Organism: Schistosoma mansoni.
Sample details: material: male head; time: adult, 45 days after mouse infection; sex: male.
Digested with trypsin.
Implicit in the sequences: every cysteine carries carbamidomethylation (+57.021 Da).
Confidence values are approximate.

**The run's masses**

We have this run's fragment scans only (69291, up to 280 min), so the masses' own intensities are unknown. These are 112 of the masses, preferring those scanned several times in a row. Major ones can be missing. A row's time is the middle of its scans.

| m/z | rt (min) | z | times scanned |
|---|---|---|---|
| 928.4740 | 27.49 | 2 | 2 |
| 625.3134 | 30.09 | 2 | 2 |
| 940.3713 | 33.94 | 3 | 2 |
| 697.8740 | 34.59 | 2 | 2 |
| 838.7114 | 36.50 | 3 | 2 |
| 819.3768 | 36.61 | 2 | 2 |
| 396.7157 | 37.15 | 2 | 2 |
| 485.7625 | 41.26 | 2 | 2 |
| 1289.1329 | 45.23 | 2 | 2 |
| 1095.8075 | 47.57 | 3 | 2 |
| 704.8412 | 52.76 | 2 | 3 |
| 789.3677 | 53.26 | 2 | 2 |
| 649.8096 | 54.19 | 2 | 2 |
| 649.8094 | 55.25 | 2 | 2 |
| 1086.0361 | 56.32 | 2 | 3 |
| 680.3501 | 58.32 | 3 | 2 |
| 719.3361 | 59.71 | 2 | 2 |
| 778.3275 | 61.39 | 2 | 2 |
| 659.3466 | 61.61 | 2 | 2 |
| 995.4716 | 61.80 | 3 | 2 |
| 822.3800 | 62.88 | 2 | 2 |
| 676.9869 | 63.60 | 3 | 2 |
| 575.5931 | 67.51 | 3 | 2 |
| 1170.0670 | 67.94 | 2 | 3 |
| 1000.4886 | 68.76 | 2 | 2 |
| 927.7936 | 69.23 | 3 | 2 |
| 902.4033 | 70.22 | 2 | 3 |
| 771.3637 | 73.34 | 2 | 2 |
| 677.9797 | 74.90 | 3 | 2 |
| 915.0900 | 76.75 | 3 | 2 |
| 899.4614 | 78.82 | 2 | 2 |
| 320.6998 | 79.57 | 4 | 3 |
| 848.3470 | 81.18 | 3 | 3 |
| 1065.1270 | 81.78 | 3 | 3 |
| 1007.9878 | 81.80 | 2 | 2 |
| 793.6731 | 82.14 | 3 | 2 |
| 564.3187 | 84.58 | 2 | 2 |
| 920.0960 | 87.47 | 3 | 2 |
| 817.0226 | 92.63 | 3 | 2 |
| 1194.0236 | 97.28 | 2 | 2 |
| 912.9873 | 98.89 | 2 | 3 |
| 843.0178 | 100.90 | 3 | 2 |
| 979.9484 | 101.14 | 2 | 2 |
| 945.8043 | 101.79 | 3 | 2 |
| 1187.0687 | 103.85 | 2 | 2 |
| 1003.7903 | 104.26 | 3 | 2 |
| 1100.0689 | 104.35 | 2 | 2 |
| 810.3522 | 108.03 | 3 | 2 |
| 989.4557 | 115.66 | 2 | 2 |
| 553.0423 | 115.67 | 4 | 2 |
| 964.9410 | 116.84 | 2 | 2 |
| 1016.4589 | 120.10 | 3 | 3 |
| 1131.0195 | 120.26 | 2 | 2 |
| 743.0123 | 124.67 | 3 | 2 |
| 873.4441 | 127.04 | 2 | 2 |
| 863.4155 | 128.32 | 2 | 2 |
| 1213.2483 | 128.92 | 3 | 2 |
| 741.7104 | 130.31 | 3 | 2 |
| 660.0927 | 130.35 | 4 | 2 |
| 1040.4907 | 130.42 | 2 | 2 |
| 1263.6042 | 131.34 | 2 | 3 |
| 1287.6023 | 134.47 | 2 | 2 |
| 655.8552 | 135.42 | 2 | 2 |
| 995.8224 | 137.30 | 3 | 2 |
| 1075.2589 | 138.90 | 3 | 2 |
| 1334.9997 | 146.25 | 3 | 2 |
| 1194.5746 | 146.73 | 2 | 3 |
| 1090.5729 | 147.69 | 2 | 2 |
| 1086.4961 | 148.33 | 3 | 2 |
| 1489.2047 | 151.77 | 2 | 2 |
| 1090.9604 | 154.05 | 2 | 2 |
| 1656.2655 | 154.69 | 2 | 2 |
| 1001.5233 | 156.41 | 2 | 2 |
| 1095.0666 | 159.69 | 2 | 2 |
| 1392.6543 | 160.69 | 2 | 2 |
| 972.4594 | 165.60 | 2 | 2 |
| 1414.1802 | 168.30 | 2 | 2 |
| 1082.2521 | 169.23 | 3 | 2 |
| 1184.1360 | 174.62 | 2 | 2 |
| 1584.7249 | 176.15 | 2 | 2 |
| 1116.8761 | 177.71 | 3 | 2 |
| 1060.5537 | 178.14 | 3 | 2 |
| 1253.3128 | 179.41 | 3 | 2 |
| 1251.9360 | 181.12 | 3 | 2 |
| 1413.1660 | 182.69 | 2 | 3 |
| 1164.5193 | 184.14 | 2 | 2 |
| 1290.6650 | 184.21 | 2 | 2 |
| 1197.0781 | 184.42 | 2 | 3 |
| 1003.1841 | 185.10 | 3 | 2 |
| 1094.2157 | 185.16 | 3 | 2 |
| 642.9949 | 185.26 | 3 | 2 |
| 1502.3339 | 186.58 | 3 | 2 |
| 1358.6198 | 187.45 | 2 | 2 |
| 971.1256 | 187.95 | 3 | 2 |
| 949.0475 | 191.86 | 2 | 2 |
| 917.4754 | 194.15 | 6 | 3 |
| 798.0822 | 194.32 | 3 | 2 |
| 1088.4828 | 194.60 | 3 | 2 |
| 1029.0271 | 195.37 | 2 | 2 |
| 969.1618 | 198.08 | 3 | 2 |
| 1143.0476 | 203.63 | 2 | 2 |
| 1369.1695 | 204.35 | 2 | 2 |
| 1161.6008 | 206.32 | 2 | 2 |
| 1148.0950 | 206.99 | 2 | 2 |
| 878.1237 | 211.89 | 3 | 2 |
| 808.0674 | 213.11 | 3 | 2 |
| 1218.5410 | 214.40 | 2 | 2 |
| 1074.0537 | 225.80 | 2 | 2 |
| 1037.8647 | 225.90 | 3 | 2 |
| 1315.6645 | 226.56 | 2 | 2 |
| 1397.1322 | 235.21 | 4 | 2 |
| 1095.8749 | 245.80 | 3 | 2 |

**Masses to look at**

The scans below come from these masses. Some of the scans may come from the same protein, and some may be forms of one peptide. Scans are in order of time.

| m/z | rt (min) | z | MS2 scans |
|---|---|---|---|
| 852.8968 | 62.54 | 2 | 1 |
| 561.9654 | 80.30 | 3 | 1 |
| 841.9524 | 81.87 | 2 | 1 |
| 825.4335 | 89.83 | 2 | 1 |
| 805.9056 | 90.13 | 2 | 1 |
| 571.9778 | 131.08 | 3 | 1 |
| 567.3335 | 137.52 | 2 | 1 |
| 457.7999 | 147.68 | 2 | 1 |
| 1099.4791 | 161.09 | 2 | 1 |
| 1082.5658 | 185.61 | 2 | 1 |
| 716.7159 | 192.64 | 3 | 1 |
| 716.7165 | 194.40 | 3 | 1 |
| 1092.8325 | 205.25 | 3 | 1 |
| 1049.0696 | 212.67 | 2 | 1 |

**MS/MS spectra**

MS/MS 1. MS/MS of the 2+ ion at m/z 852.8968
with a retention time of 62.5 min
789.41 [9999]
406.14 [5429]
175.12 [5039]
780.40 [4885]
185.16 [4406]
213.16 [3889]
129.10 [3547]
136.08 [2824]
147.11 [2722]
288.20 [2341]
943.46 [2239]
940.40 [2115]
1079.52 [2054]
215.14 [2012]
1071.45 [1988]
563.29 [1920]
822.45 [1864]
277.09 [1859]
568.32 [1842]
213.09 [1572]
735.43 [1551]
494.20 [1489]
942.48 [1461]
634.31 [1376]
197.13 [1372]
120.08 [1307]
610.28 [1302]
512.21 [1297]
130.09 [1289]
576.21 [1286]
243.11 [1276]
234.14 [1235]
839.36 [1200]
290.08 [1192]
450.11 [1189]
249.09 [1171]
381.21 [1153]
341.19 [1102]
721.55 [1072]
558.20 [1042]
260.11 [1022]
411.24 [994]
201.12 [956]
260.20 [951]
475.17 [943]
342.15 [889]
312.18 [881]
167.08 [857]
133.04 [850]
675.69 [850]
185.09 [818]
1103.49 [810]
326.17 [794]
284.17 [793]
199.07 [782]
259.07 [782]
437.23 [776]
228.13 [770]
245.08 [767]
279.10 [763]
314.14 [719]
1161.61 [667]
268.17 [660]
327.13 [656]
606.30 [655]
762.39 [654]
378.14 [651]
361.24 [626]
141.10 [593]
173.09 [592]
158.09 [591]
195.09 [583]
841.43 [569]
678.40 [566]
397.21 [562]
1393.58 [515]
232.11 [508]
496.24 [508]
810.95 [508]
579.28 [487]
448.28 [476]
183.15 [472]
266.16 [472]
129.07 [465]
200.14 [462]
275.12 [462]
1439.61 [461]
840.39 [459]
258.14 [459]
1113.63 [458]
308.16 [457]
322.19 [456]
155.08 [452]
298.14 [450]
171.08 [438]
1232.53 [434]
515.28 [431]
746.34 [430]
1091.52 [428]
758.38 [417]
Assignments: 147.11: y1, 284.17: y2, 341.19: y3, 568.32: y5, 780.40: y7, 943.46: y8, 1103.49: y9, 1232.53: y10, 213.16: b2, 129.10: y1-H2O, 130.09: y1-NH3, 266.16: y2-H2O, 762.39: y7-H2O, 185.16: a2, 327.13: int. PDN, 450.11: int. CEC, 133.04: imm C(cam), 136.08: imm Y
Top candidate: VIVCECYPDNLGHK with an M+1 precursor
Assignment confidence: confident, 99%
Runners-up: nothing close

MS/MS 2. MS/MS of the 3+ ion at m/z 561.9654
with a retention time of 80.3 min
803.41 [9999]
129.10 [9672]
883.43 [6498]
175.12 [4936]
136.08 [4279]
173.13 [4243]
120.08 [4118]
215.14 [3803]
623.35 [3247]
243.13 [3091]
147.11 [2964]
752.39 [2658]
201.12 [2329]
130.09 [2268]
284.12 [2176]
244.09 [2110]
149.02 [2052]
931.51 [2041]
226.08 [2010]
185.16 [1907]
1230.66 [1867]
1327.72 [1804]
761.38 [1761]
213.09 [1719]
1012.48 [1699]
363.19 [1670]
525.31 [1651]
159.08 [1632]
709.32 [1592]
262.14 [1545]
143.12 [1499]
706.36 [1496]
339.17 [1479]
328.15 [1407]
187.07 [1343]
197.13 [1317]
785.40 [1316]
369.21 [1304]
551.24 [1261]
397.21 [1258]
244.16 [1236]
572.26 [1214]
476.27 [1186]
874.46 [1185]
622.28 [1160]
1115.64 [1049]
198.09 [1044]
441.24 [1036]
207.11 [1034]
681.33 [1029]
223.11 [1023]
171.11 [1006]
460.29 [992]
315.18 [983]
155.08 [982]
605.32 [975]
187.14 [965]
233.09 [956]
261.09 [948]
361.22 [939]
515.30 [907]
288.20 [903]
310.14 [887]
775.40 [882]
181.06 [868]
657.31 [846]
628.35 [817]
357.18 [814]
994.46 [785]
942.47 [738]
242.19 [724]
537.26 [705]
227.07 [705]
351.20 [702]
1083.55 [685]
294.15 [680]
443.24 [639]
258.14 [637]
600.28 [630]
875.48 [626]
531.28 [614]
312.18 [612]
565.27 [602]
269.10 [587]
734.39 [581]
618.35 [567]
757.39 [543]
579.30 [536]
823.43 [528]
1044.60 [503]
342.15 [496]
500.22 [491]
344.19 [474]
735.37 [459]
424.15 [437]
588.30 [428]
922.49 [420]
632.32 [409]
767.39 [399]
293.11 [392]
Assignments: 147.11: y1, 262.14: y2, 363.19: y3, 476.27: y4, 605.32: y5, 706.36: y6, 803.41: y7, 931.51: y8, 1044.60: y9, 1115.64: y10, 1230.66: y11, 1327.72: y12, 443.24: y12³⁺, 244.09: b2, 357.18: b3, 441.24: b8²⁺, 129.10: y1-H2O, 130.09: y1-NH3, 785.40: y7-H2O, 226.08: b2-H2O, 227.07: b2-NH3, 339.17: b3-H2O, 551.24: b5-H2O, 622.28: b6-H2O, 735.37: b7-H2O, 531.28: b10-H2O²⁺, 284.12: int. PN[Deamidated]A, 310.14: int. PTE-H2O, 328.15: int. PTE, 397.21: int. LPN[Deamidated]A, 657.31: int. PTELTD
Top candidate: QDLPN[Deamidated]ALKPTELTDK
Assignment confidence: fairly confident, 85%
Runners-up: QDLPNALKPTELTDK with an M+1 precursor (doubtful, 10%)
Deamidation and a 13C precursor both add about 1 Da.

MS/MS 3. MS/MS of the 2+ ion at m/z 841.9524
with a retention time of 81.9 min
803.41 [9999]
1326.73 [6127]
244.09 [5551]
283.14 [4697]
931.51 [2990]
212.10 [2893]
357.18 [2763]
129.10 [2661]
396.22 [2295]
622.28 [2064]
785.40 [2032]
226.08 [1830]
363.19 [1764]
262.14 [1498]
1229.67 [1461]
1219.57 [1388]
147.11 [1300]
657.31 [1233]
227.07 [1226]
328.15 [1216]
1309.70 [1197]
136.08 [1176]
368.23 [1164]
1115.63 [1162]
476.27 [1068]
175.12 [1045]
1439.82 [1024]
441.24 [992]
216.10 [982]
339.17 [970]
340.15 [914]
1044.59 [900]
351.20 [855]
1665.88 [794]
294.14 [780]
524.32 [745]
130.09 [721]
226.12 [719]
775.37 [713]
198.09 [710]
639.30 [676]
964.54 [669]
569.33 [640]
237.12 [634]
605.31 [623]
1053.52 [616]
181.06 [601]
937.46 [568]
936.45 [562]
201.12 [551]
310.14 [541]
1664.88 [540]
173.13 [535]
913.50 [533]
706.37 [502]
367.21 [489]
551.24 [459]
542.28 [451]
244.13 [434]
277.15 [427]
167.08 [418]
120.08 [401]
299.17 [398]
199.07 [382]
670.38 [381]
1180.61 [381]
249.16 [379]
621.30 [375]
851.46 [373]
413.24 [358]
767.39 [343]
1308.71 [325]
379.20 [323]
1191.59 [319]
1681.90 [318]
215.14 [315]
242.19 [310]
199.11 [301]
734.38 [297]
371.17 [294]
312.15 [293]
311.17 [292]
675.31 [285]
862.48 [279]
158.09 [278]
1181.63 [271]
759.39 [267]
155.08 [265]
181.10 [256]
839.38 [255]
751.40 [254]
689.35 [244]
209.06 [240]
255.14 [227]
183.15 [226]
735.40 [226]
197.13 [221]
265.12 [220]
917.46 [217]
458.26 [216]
Against scan 2, the neutral mass is about 0.98 Da lighter. Shared peaks include scan 2's y3, y4, y5, y6, y7, y8, y9 and y10. Moved by the same mass: that scan's y11 to 1229.67, y12 to 1326.73.
Assignments: 147.11: y1, 262.14: y2, 363.19: y3, 476.27: y4, 605.31: y5, 706.37: y6, 803.41: y7, 931.51: y8, 1044.59: y9, 1115.63: y10, 1229.67: y11, 1326.73: y12, 1439.82: y13, 244.09: b2, 357.18: b3, 639.30: b6, 129.10: y1-H2O, 130.09: y1-NH3, 244.13: y2-H2O, 458.26: y4-H2O, 785.40: y7-H2O, 913.50: y8-H2O, 1308.71: y12-H2O, 1309.70: y12-NH3, 226.08: b2-H2O, 227.07: b2-NH3, 339.17: b3-H2O, 340.15: b3-NH3, 551.24: b5-NH3, 621.30: b6-H2O, 622.28: b6-NH3, 734.38: b7-H2O, 862.48: b8-H2O, 216.10: a2, 181.10: int. PT-H2O, 197.13: int. LT-H2O, 199.11: int. PT, 212.10: int. PN, 215.14: int. LT, 242.19: int. LK, 283.14: int. PNA, 299.17: int. NAL, 310.14: int. PTE-H2O, 328.15: int. PTE, 396.22: int. LPNA, 441.24: int. PTEL, 524.32: int. PNALK, 542.28: int. PTELT, 657.31: int. PTELTD
Top candidate: QDLPNALKPTELTDK
Assignment confidence: confident, 99%
Runners-up: nothing close

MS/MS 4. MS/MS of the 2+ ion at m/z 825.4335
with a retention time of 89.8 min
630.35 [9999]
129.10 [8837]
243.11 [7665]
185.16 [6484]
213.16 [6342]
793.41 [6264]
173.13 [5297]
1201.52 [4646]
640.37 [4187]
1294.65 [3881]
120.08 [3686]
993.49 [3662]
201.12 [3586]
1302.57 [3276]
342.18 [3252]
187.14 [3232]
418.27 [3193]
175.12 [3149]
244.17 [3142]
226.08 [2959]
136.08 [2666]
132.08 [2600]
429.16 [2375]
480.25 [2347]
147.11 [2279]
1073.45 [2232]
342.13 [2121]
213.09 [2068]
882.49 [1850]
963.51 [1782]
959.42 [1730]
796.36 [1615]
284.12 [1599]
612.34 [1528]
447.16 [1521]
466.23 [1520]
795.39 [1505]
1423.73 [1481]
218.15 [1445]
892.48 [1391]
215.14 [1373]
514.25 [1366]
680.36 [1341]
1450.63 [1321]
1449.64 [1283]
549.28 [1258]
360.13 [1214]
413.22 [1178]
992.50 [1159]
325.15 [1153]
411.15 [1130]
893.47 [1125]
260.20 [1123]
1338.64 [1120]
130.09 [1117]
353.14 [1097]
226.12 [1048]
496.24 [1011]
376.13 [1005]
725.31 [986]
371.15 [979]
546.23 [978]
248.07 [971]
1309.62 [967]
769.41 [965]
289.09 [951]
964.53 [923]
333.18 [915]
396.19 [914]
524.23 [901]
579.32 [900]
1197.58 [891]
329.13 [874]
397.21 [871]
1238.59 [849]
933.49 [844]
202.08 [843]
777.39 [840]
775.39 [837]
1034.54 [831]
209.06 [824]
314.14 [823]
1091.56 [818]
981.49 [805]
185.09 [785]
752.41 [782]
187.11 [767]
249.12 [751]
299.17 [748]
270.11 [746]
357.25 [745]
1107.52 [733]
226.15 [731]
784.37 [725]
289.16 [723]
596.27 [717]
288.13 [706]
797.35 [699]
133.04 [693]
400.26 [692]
Assignments: 147.11: y1, 260.20: y2, 418.27: y4, 630.35: y6, 793.41: y7, 397.21: y7²⁺, 892.48: y8, 963.51: y9, 1091.56: y10, 1338.64: y12, 213.16: b2, 129.10: y1-H2O, 130.09: y1-NH3, 400.26: y4-H2O, 612.34: y6-H2O, 775.39: y7-H2O, 185.16: a2, 270.11: int. PDG, 299.17: int. QAV, 360.13: int. CQA, 371.15: int. PDGT, 376.13: int. SCQ, 447.16: int. SCQA, 133.04: imm C(cam), 136.08: imm Y
Top candidate: VIVSCQAVYPDGTLK
Assignment confidence: confident, 99%
Runners-up: nothing close

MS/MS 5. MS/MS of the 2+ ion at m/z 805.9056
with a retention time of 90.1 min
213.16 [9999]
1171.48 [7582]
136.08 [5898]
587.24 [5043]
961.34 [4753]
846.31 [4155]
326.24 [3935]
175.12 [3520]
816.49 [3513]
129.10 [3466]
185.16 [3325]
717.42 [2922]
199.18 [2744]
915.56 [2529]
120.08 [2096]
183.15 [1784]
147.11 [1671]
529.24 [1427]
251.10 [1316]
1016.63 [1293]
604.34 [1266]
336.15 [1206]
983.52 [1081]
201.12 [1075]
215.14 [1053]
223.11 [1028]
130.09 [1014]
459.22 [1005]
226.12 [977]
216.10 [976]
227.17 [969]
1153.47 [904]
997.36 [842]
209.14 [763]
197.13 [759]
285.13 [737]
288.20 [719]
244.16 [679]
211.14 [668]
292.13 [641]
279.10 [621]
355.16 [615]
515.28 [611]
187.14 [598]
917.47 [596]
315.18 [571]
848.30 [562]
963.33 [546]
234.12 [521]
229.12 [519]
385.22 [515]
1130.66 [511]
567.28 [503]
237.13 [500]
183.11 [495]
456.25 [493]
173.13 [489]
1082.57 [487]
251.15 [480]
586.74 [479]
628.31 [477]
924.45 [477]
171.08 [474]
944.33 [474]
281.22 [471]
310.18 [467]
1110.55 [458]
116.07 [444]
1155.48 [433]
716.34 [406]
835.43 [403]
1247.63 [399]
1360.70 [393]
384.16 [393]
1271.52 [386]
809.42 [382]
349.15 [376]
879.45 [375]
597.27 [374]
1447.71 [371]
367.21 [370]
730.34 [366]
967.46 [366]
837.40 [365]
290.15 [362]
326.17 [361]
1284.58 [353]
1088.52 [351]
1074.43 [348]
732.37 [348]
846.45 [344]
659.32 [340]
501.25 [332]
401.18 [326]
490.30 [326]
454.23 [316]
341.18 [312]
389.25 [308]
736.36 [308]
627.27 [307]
Assignments: 175.12: y1, 288.20: y2, 389.25: y3, 490.30: y4, 604.34: y5, 717.42: y6, 816.49: y7, 915.56: y8, 1130.66: y10, 1360.70: y12, 251.10: b2, 223.11: a2, 136.08: imm Y
Top candidate: YSDDNTVVLNTTLR
Assignment confidence: confident, 99%
Runners-up: nothing close

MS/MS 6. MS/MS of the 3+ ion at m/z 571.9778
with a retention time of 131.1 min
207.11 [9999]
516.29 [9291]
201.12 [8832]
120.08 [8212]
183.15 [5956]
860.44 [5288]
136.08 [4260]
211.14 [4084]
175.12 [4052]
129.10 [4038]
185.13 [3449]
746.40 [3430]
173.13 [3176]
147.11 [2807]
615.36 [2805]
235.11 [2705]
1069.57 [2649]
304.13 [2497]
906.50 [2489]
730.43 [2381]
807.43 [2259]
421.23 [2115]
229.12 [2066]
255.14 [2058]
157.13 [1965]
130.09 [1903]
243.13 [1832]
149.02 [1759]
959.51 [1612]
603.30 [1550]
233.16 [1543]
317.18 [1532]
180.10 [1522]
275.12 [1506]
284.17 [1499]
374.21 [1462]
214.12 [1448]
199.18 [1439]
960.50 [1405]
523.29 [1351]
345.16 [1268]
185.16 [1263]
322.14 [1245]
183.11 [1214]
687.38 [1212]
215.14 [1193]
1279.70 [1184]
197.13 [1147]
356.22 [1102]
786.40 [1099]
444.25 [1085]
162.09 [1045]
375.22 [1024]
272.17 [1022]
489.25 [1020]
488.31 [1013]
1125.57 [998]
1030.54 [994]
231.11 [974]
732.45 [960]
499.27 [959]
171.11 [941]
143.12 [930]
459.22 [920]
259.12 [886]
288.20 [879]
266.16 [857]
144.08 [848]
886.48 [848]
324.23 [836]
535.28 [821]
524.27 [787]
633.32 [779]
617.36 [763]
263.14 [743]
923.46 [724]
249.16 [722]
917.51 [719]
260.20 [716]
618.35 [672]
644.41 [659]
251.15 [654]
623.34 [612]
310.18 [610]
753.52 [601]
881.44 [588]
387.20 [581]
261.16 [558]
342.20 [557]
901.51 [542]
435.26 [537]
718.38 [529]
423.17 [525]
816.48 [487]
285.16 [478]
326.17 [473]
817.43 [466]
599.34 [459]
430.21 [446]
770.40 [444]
Assignments: 147.11: y1, 284.17: y2, 421.23: y3, 807.43: y6, 906.50: y7, 1069.57: y8, 535.28: y8²⁺, 1279.70: y10, 235.11: b2, 322.14: b3, 129.10: y1-H2O, 130.09: y1-NH3, 266.16: y2-H2O, 304.13: b3-H2O, 207.11: a2, 324.23: int. IPI, 374.21: int. PIY, 387.20: int. CLL, 423.17: int. YVC, 120.08: imm F, 136.08: imm Y
Top candidate: SFSIPIYVCLLHHK
Assignment confidence: confident, 99%
Runners-up: nothing close

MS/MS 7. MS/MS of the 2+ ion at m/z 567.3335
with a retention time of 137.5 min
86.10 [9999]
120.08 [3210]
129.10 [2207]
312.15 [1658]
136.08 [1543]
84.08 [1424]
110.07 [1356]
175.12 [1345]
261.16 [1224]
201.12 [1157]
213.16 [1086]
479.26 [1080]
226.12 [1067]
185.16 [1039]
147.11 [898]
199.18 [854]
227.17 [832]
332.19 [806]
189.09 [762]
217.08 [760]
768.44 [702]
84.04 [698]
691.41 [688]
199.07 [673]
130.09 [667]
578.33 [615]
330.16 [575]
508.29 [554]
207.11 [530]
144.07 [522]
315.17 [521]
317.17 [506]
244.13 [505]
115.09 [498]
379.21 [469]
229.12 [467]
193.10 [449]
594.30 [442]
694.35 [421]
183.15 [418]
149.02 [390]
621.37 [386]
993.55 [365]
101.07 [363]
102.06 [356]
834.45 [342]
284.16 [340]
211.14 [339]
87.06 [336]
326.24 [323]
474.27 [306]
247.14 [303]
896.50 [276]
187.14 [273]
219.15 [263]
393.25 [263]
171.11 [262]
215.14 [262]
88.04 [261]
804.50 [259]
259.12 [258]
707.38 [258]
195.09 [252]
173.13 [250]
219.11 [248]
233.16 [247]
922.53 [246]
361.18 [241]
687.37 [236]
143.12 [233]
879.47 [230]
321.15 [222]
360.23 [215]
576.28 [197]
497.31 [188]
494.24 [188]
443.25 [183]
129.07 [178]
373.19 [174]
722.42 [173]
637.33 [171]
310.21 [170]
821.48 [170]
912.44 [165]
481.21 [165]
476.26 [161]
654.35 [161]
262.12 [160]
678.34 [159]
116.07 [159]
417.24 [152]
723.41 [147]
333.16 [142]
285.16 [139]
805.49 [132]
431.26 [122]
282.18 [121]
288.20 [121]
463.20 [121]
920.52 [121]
Assignments: 147.11: y1, 261.16: y2, 332.19: y3, 479.26: y4, 578.33: y5, 691.41: y6, 804.50: y7, 217.08: b2, 330.16: b3, 443.25: b4, 129.10: y1-H2O, 130.09: y1-NH3, 244.13: y2-NH3, 315.17: y3-NH3, 199.07: b2-H2O, 312.15: b3-H2O, 88.04: a1, 189.09: a2, 185.16: int. LV-CO, 187.14: int. TL-CO, 199.18: int. LL-CO, 213.16: int. LV, 215.14: int. TL, 219.11: int. FA, 219.15: int. VF-CO, 227.17: int. LL, 247.14: int. VF, 326.24: int. LLV, 333.16: int. FAN, 360.23: int. LVF, 431.26: int. LVFA, 84.08: imm K-NH3, 86.10: imm L/I, 87.06: imm N, 120.08: imm F
Top candidate: DTLLLVFANK
Assignment confidence: confident, 99%
Runners-up: nothing close
Further peaks fit a co-eluting peptide: GHGQTLLPQFLGLYR, charge 3, m/z 567.31; its peaks: 175.12: y1, 195.09: b2, 508.29: y4, 594.30: b6, 621.37: y5, 707.38: b7, 768.44: y6, 896.50: y7, 993.55: y8

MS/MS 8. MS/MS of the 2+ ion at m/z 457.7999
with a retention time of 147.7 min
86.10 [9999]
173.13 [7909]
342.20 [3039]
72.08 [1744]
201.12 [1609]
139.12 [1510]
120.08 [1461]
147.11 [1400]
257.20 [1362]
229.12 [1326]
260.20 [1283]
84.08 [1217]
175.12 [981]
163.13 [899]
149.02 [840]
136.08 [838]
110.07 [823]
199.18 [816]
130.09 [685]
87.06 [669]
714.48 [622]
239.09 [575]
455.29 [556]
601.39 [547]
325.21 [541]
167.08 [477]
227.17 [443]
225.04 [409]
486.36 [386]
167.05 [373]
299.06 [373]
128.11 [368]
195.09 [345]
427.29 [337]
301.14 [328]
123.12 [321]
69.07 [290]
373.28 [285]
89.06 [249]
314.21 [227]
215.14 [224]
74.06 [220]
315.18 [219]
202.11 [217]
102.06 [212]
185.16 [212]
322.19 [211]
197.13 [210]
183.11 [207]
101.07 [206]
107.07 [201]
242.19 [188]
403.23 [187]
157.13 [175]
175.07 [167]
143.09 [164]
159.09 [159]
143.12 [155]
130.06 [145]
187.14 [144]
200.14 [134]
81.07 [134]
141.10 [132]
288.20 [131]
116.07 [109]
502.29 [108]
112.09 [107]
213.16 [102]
Assignments: 147.11: y1, 260.20: y2, 373.28: y3, 486.36: y4, 601.39: y5, 714.48: y6, 201.12: b2, 314.21: b3, 130.09: y1-NH3, 242.19: y2-H2O, 183.11: b2-H2O, 173.13: a2, 199.18: int. LI-CO, 227.17: int. LI, 229.12: int. ID, 342.20: int. LID, 455.29: int. LIDL, 84.08: imm K-NH3, 86.10: imm L/I
Top candidate: SLIDLIIK
Assignment confidence: confident, 99%
Runners-up: nothing close

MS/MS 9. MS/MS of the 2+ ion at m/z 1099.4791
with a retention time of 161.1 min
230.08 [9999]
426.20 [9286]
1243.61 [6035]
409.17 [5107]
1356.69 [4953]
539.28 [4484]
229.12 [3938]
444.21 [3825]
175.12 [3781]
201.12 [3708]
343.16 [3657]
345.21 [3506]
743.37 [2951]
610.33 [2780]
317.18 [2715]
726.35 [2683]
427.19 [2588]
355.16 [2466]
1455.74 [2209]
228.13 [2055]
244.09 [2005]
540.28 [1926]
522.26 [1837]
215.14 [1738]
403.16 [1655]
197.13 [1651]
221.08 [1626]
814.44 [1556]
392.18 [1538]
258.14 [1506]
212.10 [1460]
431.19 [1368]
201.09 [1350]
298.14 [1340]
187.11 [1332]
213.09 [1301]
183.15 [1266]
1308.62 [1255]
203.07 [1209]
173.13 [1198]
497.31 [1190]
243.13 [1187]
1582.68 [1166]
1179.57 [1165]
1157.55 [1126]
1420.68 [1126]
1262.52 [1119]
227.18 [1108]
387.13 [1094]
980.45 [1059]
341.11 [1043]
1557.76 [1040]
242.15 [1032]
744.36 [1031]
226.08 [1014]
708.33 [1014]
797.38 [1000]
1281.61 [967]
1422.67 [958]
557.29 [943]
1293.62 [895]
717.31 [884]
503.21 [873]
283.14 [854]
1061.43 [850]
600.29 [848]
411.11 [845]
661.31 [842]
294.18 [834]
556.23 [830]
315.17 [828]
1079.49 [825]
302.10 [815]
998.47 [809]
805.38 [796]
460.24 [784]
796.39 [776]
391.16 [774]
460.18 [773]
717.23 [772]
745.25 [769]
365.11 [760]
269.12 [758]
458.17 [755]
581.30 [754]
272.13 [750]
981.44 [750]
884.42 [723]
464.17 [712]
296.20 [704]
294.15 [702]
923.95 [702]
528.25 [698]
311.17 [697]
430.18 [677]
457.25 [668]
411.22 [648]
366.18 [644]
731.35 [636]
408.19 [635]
Assignments: none
Top candidate: no reliable match

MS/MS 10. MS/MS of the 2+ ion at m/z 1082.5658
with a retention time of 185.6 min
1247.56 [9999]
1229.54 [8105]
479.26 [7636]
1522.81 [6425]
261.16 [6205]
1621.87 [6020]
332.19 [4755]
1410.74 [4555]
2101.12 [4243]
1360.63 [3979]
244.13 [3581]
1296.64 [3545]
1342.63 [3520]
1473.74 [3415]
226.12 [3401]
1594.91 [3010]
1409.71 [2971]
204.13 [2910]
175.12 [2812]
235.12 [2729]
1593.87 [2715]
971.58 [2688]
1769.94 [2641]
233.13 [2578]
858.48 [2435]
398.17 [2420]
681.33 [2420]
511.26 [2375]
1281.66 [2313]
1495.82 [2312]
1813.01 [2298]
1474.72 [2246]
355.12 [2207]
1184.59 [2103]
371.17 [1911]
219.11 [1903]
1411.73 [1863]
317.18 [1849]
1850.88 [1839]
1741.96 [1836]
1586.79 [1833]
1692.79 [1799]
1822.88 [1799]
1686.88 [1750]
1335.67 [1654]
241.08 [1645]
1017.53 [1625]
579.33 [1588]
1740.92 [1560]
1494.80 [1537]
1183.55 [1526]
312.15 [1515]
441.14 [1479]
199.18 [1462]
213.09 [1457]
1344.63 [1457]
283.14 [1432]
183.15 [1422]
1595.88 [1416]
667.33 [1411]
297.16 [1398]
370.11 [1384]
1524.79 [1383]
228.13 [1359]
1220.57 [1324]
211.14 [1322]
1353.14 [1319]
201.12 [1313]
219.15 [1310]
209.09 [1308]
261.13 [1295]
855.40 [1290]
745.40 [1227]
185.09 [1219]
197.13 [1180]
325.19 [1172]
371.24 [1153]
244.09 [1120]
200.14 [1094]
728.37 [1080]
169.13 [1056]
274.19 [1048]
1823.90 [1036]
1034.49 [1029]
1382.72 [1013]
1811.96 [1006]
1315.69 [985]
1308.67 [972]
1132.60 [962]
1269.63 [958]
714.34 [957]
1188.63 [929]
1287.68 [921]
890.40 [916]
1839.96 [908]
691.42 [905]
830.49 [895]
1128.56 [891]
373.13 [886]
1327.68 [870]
Against scan 7, this peptide measures about 1030.46 Da heavier. The peaks in common include that scan's y2, y3, y4 and y6. Moved by the same mass: that scan's b2 to 1247.56 (b10 here), b3 to 1360.63 (b11 here), b4 to 1473.74 (b12 here).
Assignments: 261.16: y2, 332.19: y3, 479.26: y4, 691.42: y6, 261.13: b2, 1247.56: b10, 1360.63: b11, 1473.74: b12, 1586.79: b13, 244.13: y2-NH3, 197.13: b2-CH4SO, 325.19: b3-CH4SO, 1183.55: b10-CH4SO, 1229.54: b10-H2O, 1296.64: b11-CH4SO, 1342.63: b11-H2O, 728.37: b12-H2O²⁺, 1522.81: b13-CH4SO, 1621.87: b14-CH4SO, 233.13: a2, 355.12: int. QED-H2O, 373.13: int. QED
Top candidate: M[Oxidation]LQEDELRDTLLLVFANK
Assignment confidence: fairly confident, 90%
Runners-up: nothing close

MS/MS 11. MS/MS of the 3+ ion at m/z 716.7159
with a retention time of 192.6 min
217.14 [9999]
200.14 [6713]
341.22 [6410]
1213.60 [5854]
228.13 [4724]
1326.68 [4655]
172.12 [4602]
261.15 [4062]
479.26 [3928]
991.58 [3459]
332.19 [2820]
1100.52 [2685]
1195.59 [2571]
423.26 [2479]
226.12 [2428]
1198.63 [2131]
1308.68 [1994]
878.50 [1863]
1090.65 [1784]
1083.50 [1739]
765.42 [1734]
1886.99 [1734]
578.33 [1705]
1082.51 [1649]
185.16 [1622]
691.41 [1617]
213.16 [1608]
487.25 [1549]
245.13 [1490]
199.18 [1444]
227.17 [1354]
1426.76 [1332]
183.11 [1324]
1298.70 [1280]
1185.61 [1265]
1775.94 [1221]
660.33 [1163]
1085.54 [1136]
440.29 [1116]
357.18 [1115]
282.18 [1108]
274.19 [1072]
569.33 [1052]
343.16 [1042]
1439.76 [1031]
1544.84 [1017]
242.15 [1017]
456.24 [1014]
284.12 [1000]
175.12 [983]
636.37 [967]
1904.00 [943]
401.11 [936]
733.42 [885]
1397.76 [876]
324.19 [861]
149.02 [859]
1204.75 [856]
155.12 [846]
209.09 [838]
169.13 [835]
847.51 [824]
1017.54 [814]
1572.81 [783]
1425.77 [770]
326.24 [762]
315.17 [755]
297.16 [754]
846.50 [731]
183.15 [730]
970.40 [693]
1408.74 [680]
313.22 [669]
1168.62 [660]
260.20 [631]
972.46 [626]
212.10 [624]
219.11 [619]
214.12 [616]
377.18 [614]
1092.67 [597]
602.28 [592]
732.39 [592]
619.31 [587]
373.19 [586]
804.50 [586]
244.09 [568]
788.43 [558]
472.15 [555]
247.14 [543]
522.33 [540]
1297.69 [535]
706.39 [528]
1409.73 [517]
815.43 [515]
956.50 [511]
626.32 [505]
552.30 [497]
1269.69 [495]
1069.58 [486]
Compared with scan 10, this peptide measures about 15.99 Da lighter. Recurring here: scan 10's y2, y3, y4 and y6. Shifted by that mass: that scan's b2 to 245.13.
Assignments: 261.15: y2, 332.19: y3, 479.26: y4, 578.33: y5, 691.41: y6, 804.50: y7, 1775.94: y15, 1904.00: y16, 245.13: b2, 373.19: b3, 315.17: y3-NH3, 636.37: y11-H2O²⁺, 1886.99: y16-NH3, 217.14: a2, 326.24: int. LLV
Top candidate: MLQEDELRDTLLLVFANK
Assignment confidence: fairly confident, 90%
Runners-up: nothing close

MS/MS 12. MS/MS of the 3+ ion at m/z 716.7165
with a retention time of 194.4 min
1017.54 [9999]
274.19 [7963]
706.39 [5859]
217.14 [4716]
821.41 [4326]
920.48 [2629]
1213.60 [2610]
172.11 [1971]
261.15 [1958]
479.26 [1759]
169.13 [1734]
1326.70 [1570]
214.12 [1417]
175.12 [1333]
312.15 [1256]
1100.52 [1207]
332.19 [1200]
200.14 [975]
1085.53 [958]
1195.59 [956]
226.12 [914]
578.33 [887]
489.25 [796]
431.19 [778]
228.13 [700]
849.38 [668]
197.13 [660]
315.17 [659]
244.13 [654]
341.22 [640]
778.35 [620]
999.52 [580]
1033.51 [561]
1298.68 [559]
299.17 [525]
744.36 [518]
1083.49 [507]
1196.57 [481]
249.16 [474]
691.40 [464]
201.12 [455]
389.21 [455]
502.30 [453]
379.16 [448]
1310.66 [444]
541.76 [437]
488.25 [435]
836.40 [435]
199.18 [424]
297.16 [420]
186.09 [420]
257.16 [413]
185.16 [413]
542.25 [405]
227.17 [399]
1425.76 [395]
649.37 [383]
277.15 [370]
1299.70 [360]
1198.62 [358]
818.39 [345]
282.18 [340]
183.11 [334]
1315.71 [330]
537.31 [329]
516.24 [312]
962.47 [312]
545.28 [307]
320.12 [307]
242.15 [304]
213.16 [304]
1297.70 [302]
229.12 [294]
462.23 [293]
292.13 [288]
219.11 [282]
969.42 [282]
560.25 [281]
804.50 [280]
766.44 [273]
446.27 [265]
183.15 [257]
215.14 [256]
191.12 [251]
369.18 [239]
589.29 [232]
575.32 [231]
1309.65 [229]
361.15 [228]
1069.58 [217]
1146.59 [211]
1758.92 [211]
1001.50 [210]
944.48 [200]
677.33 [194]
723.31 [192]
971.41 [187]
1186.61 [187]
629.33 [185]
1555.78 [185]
The same precursor as scan 11, but 2 min later. The peaks in common include that scan's y2, y3, y4, y5, y6 and y7.
Assignments: 261.15: y2, 332.19: y3, 479.26: y4, 578.33: y5, 691.40: y6, 804.50: y7, 766.44: y13²⁺, 944.48: b16²⁺, 1001.50: b17²⁺, 244.13: y2-NH3, 315.17: y3-NH3, 462.23: y4-NH3, 1758.92: y15-NH3, 217.14: a2
Top candidate: MLQEDELRDTLLLVFANK
Assignment confidence: fairly confident, 90%
Runners-up: nothing close
Further peaks fit a co-eluting peptide: GGVMSQYLANLPVDGFIDVR, charge 3, m/z 717.70; its peaks: 175.12: y1, 214.12: b3, 274.19: y2, 389.21: y3, 502.30: y4, 560.25: b6, 649.37: y5, 706.39: y6, 723.31: b7, 821.41: y7, 920.48: y8, 1017.54: y9

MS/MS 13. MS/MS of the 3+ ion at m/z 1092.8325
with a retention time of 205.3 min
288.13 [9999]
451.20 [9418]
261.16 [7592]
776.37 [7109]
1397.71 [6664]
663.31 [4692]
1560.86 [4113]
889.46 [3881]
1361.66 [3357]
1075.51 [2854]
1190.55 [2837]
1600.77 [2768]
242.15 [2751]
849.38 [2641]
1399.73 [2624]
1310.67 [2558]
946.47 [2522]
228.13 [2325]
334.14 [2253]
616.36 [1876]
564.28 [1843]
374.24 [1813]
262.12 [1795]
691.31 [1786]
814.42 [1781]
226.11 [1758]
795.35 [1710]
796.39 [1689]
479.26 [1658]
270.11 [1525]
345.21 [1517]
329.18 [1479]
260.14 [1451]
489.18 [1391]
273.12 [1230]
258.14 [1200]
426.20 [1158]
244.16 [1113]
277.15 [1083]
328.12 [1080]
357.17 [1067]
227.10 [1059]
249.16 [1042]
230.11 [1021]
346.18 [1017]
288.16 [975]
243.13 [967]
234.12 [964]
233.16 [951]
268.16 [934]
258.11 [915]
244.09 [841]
Assignments: 261.16: y3, 374.24: y4, 776.37: y7, 889.46: y8, 1190.55: y10, 288.13: b2, 451.20: b3, 564.28: b4, 260.14: a2, 228.13: int. LGG, 258.14: int. SGL, 334.14: int. FEG
Top candidate: TWYIQGTCATNSSGLFEGLDWLCQNLGGK
Assignment confidence: fairly confident, 90%
Runners-up: nothing close

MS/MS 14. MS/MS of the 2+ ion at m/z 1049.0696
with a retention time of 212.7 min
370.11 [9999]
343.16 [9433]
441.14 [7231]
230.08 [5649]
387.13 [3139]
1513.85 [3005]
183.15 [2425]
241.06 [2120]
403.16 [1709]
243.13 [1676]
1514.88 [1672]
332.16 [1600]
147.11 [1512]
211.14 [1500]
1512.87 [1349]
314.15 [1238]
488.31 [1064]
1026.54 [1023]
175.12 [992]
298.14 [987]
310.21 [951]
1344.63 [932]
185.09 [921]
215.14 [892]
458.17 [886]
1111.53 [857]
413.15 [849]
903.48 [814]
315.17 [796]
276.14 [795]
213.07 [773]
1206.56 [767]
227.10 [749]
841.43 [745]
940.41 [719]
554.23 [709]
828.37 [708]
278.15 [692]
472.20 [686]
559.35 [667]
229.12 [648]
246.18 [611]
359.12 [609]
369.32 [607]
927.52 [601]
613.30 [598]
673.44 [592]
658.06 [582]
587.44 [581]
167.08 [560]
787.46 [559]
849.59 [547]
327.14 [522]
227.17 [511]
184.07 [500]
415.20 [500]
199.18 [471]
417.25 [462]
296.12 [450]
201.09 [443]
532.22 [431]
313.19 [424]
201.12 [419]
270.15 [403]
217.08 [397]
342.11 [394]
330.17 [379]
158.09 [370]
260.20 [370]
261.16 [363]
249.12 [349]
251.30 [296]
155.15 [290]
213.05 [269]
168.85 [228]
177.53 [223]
Assignments: 147.11: y1, 246.18: y2, 488.31: y4, 559.35: y5, 787.46: y7, 1512.87: y14, 230.08: b2, 343.16: b3, 213.05: b2-NH3, 315.17: a3, 310.21: int. PIV, 330.17: int. TLD
Top candidate: NDILEPIVSTLDDLALEVK
Assignment confidence: fairly confident, 90%
Runners-up: nothing close

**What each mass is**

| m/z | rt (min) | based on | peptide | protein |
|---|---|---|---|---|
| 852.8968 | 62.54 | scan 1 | VIVCECYPDNLGHK with an M+1 precursor | Translation initiation factor eIF2B subunit beta (A0A3Q0KCL1) |
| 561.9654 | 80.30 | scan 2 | QDLPN[Deamidated]ALKPTELTDK | ADP-ribosylation factor (A0A3Q0KE19) |
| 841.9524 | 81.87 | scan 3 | QDLPNALKPTELTDK | ADP-ribosylation factor (A0A3Q0KE19) |
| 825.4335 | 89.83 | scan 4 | VIVSCQAVYPDGTLK | Translation initiation factor eIF2B subunit beta (A0A3Q0KCL1) |
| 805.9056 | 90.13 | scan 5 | YSDDNTVVLNTTLR | Translation initiation factor eIF2B subunit beta (A0A3Q0KCL1) |
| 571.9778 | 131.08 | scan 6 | SFSIPIYVCLLHHK | Translation initiation factor eIF2B subunit beta (A0A3Q0KCL1) |
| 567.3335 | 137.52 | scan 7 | DTLLLVFANK | ADP-ribosylation factor (A0A3Q0KE19) |
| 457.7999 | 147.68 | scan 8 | SLIDLIIK | Translation initiation factor eIF2B subunit beta (A0A3Q0KCL1) |
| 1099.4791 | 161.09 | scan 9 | unlabelled | - |
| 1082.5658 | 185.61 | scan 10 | M[Oxidation]LQEDELRDTLLLVFANK | ADP-ribosylation factor (A0A3Q0KE19) |
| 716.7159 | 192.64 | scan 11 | MLQEDELRDTLLLVFANK | ADP-ribosylation factor (A0A3Q0KE19) |
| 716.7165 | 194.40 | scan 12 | MLQEDELRDTLLLVFANK | ADP-ribosylation factor (A0A3Q0KE19) |
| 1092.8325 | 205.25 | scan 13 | TWYIQGTCATNSSGLFEGLDWLCQNLGGK | ADP-ribosylation factor (A0A3Q0KE19) |
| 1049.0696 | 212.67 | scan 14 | NDILEPIVSTLDDLALEVK | Translation initiation factor eIF2B subunit beta (A0A3Q0KCL1) |

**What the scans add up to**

- Scans 1, 4, 5, 6, 8 and 14: 6 peptides of Translation initiation factor eIF2B subunit beta (A0A3Q0KCL1). These scans cover residues 37-44, 52-65, 107-125, 170-183, 216-230 and 244-257 of its 368 residues.
- Scans 2, 3, 7, 10, 11, 12 and 13: 4 peptides of ADP-ribosylation factor (A0A3Q0KE19). These scans cover residues 110-142 and 152-180 of its 181 residues.